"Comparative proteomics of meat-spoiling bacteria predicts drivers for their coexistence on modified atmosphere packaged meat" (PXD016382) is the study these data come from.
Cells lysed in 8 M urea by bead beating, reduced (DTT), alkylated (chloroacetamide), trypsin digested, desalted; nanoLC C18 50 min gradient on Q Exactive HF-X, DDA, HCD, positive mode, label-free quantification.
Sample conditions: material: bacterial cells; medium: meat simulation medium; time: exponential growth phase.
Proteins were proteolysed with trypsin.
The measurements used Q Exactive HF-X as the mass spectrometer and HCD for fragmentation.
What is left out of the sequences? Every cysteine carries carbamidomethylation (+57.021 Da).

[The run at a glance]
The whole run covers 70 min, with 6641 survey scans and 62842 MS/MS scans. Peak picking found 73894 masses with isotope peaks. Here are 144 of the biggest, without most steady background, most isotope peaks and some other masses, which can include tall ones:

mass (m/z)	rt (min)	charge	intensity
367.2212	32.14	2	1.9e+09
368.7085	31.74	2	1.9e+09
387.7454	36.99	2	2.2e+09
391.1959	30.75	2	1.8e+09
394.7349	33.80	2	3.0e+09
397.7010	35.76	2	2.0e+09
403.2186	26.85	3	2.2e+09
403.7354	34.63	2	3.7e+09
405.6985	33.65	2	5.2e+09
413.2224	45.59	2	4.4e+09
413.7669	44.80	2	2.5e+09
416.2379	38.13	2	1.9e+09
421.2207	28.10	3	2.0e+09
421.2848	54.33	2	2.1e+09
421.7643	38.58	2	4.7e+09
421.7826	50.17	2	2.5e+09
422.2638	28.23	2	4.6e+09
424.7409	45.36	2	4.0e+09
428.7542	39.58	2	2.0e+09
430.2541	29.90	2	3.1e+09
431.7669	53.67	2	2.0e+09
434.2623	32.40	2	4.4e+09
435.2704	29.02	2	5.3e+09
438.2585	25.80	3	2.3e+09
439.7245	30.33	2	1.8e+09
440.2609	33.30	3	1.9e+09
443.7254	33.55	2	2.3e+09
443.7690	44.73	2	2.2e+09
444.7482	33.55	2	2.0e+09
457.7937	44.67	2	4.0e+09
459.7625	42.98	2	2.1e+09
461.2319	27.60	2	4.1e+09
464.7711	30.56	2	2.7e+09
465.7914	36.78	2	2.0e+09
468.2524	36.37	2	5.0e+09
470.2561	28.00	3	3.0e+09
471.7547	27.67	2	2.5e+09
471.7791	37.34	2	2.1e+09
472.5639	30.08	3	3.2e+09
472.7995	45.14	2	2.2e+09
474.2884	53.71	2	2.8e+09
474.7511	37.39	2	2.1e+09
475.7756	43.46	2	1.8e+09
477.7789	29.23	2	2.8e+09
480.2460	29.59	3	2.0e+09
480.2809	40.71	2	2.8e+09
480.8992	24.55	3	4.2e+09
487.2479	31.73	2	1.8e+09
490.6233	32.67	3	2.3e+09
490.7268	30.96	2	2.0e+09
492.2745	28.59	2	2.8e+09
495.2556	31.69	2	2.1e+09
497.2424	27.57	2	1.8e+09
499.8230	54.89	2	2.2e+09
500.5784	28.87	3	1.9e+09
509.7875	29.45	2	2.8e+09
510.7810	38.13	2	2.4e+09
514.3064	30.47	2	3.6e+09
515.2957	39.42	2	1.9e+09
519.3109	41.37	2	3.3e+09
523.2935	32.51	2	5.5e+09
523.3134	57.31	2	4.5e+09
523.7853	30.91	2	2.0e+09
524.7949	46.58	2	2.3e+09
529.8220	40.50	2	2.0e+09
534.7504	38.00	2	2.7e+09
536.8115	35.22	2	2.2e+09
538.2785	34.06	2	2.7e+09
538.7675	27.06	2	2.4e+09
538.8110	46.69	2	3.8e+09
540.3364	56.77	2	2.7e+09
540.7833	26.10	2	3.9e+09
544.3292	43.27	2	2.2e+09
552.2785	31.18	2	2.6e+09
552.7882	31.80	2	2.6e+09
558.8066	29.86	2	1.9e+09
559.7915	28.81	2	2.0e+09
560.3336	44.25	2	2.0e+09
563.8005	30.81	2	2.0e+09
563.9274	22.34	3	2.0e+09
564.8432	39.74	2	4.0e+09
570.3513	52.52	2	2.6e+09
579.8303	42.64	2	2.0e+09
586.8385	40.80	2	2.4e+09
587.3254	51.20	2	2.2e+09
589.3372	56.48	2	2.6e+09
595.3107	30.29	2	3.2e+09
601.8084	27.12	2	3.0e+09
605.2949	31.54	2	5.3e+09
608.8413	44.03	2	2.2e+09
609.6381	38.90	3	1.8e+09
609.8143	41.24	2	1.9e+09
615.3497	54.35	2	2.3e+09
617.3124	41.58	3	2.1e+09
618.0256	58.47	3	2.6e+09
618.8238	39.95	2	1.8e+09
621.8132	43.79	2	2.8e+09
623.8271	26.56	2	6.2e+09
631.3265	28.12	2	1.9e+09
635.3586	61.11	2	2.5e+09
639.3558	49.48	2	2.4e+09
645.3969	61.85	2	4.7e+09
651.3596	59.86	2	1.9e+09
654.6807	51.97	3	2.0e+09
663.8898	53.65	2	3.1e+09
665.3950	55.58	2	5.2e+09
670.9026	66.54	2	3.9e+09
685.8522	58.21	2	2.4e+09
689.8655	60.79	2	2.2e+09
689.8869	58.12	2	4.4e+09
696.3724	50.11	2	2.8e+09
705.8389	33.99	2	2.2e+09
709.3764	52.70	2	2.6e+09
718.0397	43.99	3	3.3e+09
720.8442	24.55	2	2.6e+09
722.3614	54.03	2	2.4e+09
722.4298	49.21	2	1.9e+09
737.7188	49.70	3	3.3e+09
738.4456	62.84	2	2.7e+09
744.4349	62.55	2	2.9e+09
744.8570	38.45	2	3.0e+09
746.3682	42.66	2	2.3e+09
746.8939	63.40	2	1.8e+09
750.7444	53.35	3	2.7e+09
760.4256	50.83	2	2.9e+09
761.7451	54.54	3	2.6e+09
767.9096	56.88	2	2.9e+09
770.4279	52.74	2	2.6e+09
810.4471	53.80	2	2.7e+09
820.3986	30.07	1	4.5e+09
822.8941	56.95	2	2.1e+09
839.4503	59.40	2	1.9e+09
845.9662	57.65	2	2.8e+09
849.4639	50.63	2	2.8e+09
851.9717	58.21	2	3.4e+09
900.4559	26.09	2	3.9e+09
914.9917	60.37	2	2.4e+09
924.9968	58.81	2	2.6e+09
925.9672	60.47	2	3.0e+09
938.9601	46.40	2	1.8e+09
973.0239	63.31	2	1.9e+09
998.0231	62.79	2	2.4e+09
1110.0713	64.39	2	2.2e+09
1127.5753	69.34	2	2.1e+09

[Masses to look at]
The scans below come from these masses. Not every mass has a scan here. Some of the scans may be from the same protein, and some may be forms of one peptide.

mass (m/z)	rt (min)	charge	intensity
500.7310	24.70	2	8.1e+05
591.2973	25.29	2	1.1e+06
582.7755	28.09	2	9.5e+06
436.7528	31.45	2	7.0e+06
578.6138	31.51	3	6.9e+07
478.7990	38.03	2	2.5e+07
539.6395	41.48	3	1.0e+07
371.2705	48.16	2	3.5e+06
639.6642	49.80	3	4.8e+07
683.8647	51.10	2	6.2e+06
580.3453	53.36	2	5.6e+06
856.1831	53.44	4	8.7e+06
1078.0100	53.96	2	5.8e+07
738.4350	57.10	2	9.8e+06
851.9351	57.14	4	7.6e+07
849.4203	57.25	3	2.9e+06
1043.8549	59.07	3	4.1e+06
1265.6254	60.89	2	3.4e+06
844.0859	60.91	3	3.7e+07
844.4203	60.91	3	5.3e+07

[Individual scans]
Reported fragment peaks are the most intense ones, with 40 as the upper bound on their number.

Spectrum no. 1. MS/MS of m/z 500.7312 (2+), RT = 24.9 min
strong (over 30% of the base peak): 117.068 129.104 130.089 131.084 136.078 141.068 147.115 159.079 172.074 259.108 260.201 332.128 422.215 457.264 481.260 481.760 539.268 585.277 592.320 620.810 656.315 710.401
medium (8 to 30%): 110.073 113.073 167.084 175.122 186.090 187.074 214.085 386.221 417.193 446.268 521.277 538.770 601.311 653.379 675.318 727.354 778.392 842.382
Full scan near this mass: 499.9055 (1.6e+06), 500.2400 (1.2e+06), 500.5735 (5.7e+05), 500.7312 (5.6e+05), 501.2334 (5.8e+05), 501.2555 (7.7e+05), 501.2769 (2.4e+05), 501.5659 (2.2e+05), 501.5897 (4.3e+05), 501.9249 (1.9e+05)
Candidate: unassigned

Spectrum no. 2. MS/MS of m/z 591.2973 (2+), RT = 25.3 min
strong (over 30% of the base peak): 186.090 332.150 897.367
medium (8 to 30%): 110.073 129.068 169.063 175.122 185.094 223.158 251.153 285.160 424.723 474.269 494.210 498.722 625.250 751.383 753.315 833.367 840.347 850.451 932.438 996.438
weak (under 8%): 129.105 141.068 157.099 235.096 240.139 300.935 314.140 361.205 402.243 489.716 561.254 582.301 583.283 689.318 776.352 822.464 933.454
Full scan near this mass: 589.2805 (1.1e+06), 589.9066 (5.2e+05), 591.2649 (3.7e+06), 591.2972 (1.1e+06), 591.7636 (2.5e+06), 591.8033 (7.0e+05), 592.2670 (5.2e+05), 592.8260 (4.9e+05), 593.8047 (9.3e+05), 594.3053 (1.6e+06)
Candidate: HIQKEDVPSE
Reliability: 55%
Other possibilities: something else, probability 45%
Labelled peaks: 110.073 Imm-H; 223.158 a2; 235.096 y2; 251.153 b2; 314.140 y3-H2O; 332.150 y3; 361.205 b3-H2O; 582.301 parent-H2O++; 751.383 b6; 850.451 b7

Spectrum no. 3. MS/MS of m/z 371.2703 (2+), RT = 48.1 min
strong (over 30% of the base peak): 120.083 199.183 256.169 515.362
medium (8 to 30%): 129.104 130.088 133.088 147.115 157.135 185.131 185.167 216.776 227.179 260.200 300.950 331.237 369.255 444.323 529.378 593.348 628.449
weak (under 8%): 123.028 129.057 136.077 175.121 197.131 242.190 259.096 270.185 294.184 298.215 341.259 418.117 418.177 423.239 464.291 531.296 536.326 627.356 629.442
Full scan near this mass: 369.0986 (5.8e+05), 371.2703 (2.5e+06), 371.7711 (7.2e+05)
Candidate: IIAALIK
Reliability: 99%
Labelled peaks: 129.104 y1-H2O; 130.088 y1-NH3; 147.115 y1; 157.135 int(IA-CO); 185.131 int(IA); 199.183 a2; 227.179 b2; 242.190 y2-H2O; 256.169 int(IAA); 260.200 y2; 298.215 b3; 341.259 a4; 369.255 b4; 444.323 y4; 515.362 y5; 628.449 y6

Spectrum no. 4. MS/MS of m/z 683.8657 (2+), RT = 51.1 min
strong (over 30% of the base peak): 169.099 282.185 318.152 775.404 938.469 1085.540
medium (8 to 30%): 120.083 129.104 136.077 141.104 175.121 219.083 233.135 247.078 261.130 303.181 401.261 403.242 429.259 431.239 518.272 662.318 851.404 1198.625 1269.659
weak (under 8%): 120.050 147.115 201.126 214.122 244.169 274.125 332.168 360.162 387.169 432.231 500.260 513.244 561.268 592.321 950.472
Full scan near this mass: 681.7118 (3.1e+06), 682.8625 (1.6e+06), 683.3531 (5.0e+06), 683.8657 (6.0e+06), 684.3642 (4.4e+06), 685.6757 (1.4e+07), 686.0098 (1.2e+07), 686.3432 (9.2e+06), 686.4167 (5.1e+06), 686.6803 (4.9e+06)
Candidate: PAIFYLTEEQR
Reliability: 99%
Labelled peaks: 120.083 Imm-F; 136.077 Imm-Y; 141.104 a2; 169.099 b2; 175.121 y1; 282.185 b3; 303.181 y2; 401.261 a4; 429.259 b4; 561.268 y4; 592.321 b5; 662.318 y5; 775.404 y6; 938.469 y7; 1085.540 y8; 1198.625 y9; 1269.659 y10

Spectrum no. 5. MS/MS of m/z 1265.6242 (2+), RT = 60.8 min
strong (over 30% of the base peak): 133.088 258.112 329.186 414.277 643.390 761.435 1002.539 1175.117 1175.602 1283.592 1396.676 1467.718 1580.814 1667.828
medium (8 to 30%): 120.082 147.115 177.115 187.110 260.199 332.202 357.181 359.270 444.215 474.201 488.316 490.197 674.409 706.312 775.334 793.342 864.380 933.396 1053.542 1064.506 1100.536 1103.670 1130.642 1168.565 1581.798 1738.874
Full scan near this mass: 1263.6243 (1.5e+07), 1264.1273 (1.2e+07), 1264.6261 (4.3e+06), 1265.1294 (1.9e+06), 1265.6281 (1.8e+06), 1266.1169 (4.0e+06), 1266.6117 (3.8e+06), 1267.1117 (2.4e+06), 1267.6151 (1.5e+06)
Candidate: AIFAGGCFWCMVKPFDTQPGIK
Reliability: 90%
Labelled peaks: 120.082 Imm-F; 147.115 y1; 260.199 y2; 332.202 b3; 414.277 y4; 643.390 y6; 1002.539 y9; 1064.506 y18++; 1130.642 y10

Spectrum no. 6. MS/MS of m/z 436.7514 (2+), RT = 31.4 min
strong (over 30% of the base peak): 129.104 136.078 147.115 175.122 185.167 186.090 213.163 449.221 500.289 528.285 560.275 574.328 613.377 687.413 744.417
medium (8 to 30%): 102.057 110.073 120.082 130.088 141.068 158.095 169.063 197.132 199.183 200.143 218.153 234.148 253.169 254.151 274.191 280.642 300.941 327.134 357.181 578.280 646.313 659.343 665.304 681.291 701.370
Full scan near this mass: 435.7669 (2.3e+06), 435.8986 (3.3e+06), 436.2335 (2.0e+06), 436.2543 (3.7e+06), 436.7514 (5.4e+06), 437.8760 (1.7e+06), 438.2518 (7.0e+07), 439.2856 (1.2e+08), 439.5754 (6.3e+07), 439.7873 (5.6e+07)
Candidate: ANINEIAK
Reliability: 99%
Labelled peaks: 102.057 Imm-E; 129.104 y1-H2O; 130.088 y1-NH3; 147.115 y1; 158.095 a2; 169.063 b2-NH3; 186.090 b2; 200.143 y2-H2O; 218.153 y2; 574.328 y5; 687.413 y6

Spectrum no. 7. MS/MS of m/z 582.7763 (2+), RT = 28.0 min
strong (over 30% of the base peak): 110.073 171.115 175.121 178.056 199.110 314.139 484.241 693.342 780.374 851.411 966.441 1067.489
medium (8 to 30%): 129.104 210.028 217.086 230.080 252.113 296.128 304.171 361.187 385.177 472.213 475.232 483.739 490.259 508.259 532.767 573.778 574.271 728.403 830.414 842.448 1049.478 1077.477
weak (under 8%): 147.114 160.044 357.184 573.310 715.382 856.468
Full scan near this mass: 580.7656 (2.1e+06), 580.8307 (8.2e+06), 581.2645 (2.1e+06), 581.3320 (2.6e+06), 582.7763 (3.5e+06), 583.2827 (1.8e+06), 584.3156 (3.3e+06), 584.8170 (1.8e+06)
Candidate: PTDASGQFADR
Reliability: 99%
Labelled peaks: 171.115 a2; 175.121 y1; 199.110 b2; 217.086 int(TD); 296.128 b3-H2O; 314.139 b3; 357.184 a4; 361.187 y3; 385.177 b4; 472.213 b5; 508.259 y4; 693.342 y6; 780.374 y7; 851.411 y8; 966.441 y9; 1049.478 y10-H2O; 1067.489 y10

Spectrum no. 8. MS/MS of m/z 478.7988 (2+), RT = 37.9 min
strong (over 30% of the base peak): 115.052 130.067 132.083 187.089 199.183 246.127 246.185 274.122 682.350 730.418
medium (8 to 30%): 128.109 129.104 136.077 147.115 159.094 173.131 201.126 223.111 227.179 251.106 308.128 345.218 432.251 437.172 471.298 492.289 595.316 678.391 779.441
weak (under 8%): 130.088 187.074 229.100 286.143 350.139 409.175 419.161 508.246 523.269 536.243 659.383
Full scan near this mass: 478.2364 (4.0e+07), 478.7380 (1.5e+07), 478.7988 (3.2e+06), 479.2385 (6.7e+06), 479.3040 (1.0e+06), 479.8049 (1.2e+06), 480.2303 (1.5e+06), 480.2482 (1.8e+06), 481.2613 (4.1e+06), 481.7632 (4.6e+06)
Candidate: LIASTPNLK
Reliability: 99%
Labelled peaks: 129.104 y1-H2O; 130.088 y1-NH3; 147.115 y1; 199.183 a2; 227.179 b2; 471.298 y4; 659.383 y6; 730.418 y7

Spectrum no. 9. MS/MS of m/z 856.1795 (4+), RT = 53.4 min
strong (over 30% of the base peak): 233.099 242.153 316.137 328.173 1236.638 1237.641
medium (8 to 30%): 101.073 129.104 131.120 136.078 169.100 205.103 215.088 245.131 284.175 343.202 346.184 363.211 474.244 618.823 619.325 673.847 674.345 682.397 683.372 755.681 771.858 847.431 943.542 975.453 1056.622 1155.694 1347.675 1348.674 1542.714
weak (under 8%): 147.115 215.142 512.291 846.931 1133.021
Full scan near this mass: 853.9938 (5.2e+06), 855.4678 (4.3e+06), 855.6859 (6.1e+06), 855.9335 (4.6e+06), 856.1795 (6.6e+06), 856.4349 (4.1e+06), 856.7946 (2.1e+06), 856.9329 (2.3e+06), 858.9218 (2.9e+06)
Candidate: FKQPIVTEIVPAM[Oxidation]PFYPAETYHQDYYQK selected as M+2
Reliability: 60%
Other possibilities: something else, probability 40%
Labelled peaks: 101.073 Imm-Q; 129.104 y1-H2O; 136.078 Imm-Y; 147.115 y1; 755.681 y18+++; 771.858 y12++; 943.542 b8; 975.453 y15++; 1056.622 b9; 1133.021 y18++; 1155.694 b10; 1542.714 y12

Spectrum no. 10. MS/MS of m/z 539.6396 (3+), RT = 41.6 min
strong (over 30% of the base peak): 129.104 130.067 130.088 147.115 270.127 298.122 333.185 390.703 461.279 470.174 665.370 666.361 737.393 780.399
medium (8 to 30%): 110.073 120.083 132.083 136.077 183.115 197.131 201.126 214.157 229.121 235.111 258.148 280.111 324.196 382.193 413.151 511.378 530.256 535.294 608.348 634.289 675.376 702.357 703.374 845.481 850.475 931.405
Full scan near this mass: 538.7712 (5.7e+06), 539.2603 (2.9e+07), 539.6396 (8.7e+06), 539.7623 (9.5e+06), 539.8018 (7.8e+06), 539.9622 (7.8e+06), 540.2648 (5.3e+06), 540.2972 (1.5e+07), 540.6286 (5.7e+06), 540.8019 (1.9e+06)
Candidate: no reliable match

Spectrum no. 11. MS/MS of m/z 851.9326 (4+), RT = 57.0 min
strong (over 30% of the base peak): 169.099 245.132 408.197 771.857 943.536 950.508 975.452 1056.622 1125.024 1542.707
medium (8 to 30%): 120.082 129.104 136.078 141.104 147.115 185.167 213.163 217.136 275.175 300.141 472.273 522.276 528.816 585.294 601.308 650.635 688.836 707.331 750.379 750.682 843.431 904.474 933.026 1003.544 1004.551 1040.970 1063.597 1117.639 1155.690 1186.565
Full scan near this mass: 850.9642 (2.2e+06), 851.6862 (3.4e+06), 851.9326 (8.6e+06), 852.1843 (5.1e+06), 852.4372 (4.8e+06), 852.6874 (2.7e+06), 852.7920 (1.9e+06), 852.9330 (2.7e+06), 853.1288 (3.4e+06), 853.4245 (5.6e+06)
Candidate: FKQPIVTEIVPAMPFYPAETYHQDYYQK selected as M+1
Reliability: 90%
Labelled peaks: 120.082 Imm-F; 129.104 y1-H2O; 136.078 Imm-Y; 141.104 int(PA-CO); 147.115 y1; 169.099 int(PA); 185.167 int(IV-CO); 213.163 int(IV); 217.136 int(PF-CO); 245.132 int(PF); 275.175 y2; 300.141 int(PAM); 408.197 int(PFY); 472.273 b8++; 528.816 b9++; 601.308 y4; 650.635 y15+++; 707.331 int(PAMPFY); 771.857 y12++; 943.536 b8; 975.452 y15++; 1040.970 y16++; 1056.622 b9; 1125.024 y18++; 1155.690 b10; 1542.707 y12

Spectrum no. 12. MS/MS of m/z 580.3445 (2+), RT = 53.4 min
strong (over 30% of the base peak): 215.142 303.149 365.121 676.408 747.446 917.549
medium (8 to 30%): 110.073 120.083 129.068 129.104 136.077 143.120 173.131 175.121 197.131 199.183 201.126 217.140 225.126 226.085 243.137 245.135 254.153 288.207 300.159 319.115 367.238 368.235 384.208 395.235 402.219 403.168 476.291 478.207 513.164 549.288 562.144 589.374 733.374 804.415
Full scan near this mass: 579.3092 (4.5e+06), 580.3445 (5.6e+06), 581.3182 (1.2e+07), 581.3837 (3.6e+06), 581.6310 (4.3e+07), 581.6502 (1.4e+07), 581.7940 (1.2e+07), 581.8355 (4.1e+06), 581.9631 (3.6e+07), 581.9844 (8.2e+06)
Candidate: ELGIASLSTLR
Reliability: 99%
Labelled peaks: 173.131 int(SL-CO); 175.121 y1; 201.126 int(SL); 215.142 a2; 225.126 b2-H2O; 243.137 b2; 288.207 y2; 300.159 b3; 395.235 b4-H2O; 476.291 y4; 589.374 y5; 676.408 y6; 747.446 y7; 917.549 y9

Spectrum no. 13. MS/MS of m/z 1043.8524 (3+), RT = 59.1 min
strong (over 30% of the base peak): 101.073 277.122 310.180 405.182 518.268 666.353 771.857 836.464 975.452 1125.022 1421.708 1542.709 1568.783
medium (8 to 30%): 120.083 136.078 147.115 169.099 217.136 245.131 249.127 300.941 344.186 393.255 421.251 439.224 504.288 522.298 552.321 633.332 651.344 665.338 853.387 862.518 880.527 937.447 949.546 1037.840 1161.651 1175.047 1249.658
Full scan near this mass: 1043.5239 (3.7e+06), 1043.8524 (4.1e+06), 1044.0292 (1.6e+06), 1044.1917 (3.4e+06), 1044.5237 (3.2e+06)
Candidate: QPIVTEIVPAMPFYPAETYHQDYYQK selected as M+1
Reliability: 60%
Other possibilities: something else, probability 40%
Labelled peaks: 101.073 a1; 120.083 Imm-F; 136.078 Imm-Y; 147.115 y1; 344.186 int(TEI); 421.251 b4-NH3; 522.298 b5-NH3; 651.344 b6-NH3; 771.857 y12++; 853.387 y13++; 862.518 b8-H2O; 880.527 b8; 975.452 y15++; 1037.840 parent-NH3+++; 1125.022 y18++; 1161.651 b11-H2O; 1542.709 y12

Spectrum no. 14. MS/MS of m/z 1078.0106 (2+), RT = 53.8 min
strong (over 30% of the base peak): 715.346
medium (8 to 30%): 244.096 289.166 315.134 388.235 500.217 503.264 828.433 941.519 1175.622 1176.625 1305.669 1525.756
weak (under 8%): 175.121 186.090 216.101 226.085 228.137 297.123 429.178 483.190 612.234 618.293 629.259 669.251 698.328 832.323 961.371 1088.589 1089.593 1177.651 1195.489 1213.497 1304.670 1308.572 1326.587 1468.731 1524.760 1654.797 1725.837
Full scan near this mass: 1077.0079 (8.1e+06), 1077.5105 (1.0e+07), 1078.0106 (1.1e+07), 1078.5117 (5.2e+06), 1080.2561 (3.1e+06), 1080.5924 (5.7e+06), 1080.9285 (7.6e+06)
Candidate: unknown

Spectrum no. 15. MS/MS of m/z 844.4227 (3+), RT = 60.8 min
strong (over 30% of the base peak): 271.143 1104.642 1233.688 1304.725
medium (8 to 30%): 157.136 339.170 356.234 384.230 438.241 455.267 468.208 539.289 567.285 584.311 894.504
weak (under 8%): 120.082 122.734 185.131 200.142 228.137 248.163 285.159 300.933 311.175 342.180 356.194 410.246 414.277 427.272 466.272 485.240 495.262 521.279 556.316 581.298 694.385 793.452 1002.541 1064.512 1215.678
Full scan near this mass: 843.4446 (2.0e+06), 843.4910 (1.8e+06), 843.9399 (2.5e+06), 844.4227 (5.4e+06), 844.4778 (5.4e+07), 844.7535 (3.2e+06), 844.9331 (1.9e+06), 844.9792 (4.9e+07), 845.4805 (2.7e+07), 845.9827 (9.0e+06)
Candidate: AIFAGGCFWCMVKPFDTQPGIK selected as M+1
Reliability: 45%
Other possibilities: something else, probability 55%
Labelled peaks: 120.082 Imm-F; 157.136 a2; 185.131 b2; 414.277 y4; 1002.541 y9; 1064.512 y18++

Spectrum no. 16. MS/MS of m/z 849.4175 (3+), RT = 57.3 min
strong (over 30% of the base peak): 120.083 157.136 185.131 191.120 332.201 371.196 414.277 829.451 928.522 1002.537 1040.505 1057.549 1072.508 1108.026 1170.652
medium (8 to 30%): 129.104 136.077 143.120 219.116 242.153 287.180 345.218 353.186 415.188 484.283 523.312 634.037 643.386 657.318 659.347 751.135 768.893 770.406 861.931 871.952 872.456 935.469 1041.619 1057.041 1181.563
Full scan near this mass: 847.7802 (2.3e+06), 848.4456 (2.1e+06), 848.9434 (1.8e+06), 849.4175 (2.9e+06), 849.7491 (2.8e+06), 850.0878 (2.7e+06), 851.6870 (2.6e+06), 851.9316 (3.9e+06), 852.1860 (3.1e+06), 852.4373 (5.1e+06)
Compared with scan 5, the neutral mass is about 16.00 Da heavier. Shared peaks include that scan's b3, y4, y6 and y9. Moved by the same mass, divided by the ion's charge: scan 5's y18++ to 1072.508.
Candidate: AIFAGGCFWCM[Oxidation]VKPFDTQPGIK
Reliability: 90%
Labelled peaks: 120.083 Imm-F; 129.104 y1-H2O; 157.136 a2; 185.131 b2; 191.120 int(FA-CO); 219.116 int(FA); 332.201 b3; 371.196 y7-NH3++; 414.277 y4; 643.386 y6; 768.893 y13++; 861.931 y14++; 935.469 y15++; 1002.537 y9; 1040.505 y18-CH4SO++; 1072.508 y18++; 1108.026 y19++; 1181.563 y20++
Apparently also in the isolation window: VGEEIEIVGINEAPTK (2+), giving 345.218 y3; 415.188 b4; 657.318 b6; 659.347 y6; 770.406 b7; 829.451 y8; 928.522 y9; 1170.652 y11

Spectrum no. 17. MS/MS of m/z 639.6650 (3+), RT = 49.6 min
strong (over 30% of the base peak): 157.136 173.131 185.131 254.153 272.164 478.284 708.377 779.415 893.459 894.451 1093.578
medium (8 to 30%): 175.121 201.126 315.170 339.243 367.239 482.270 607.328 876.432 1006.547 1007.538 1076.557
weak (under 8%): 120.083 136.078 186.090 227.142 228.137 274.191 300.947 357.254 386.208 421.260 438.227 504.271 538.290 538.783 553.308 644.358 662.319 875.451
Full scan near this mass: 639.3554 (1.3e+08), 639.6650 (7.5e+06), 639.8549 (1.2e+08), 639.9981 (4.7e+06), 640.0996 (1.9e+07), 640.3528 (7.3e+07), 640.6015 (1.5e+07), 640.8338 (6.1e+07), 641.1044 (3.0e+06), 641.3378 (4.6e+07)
Candidate: GSSYRPAIFYLTEEQR
Reliability: 60%
Other possibilities: something else, probability 40%
Labelled peaks: 120.083 Imm-F; 136.078 Imm-Y; 175.121 y1; 662.319 y5

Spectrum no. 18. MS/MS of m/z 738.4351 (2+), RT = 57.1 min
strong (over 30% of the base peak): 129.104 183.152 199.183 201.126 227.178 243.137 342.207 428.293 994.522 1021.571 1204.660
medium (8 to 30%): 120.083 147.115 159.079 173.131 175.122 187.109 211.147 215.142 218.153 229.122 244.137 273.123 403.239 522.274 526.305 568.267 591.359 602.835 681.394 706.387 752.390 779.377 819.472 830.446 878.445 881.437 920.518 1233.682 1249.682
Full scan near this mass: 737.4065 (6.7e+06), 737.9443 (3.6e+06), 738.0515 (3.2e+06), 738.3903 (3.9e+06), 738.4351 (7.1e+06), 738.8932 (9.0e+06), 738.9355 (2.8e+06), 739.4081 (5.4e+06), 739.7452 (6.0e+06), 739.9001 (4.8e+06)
Candidate: LLDITTIDYPIAK
Reliability: 99%
Labelled peaks: 129.104 y1-H2O; 147.115 y1; 199.183 a2; 201.126 y2-NH3; 218.153 y2; 227.178 b2; 342.207 b3; 428.293 y4; 591.359 y5; 706.387 y6; 819.472 y7; 920.518 y8; 1021.571 y9; 1249.682 y11
Apparently also in the isolation window: TGNPILEAIYEEK (2+), giving 159.079 b2; 273.123 b3; 568.267 y4; 752.390 y6; 881.437 y7; 994.522 y8; 1204.660 y10

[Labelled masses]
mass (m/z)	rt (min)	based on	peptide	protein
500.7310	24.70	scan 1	unknown	-
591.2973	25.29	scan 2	HIQKEDVPSE (uncertain)	CSN1S1 of Bos taurus, a contaminant, if the peptide is right
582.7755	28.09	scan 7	PTDASGQFADR	msrA
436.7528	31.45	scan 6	ANINEIAK	LacI family DNA-binding transcriptional regulator (A0AAW9JSM3)
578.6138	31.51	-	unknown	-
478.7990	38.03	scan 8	LIASTPNLK	DUF2087 domain-containing protein (A0AAW9K4S4)
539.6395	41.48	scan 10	unknown	-
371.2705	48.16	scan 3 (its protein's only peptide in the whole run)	IIAALIK	UDP-N-acetylglucosamine 2-epimerase (non-hydrolyzing) (A0A1D2LU18) (rests on one peptide)
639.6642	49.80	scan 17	GSSYRPAIFYLTEEQR (uncertain)	msrA, if the peptide is right
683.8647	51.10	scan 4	PAIFYLTEEQR	msrA
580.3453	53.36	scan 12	ELGIASLSTLR	DUF2087 domain-containing protein (A0AAW9K4S4)
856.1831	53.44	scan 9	FKQPIVTEIVPAM[Oxidation]PFYPAETYHQDYYQK selected as M+2 (uncertain)	msrA, if the peptide is right
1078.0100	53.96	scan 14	unknown	-
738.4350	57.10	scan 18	LLDITTIDYPIAK	LacI family DNA-binding transcriptional regulator (A0AAW9JSM3)
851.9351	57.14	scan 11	FKQPIVTEIVPAMPFYPAETYHQDYYQK selected as M+1	msrA
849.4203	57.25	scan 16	AIFAGGCFWCM[Oxidation]VKPFDTQPGIK	msrA
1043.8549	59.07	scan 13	QPIVTEIVPAMPFYPAETYHQDYYQK selected as M+1 (uncertain)	msrA, if the peptide is right
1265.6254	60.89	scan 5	AIFAGGCFWCMVKPFDTQPGIK	msrA
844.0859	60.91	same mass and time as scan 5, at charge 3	AIFAGGCFWCMVKPFDTQPGIK	msrA
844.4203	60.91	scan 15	AIFAGGCFWCMVKPFDTQPGIK selected as M+1 (only a guess)	msrA, if the peptide is right

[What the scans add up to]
- Scans 4, 5, 7, 11 and 16: 4 peptides of Peptide methionine sulfoxide reductase MsrA (msrA, A0AAW9KD16). These scans cover residues 9-30, 84-94, 100-110 and 126-153 of its 177 residues. Scans 9, 13, 15 and 17 may belong here too.
- Scans 6 and 18: 2 peptides of LacI family DNA-binding transcriptional regulator (RAK27_02725, A0AAW9JSM3). These scans cover residues 2-9 and 277-289 of its 323 residues.
- Scans 8 and 12: 2 peptides of DUF2087 domain-containing protein (RAK27_06820, A0AAW9K4S4). These scans cover residues 91-101 and 256-264 of its 341 residues.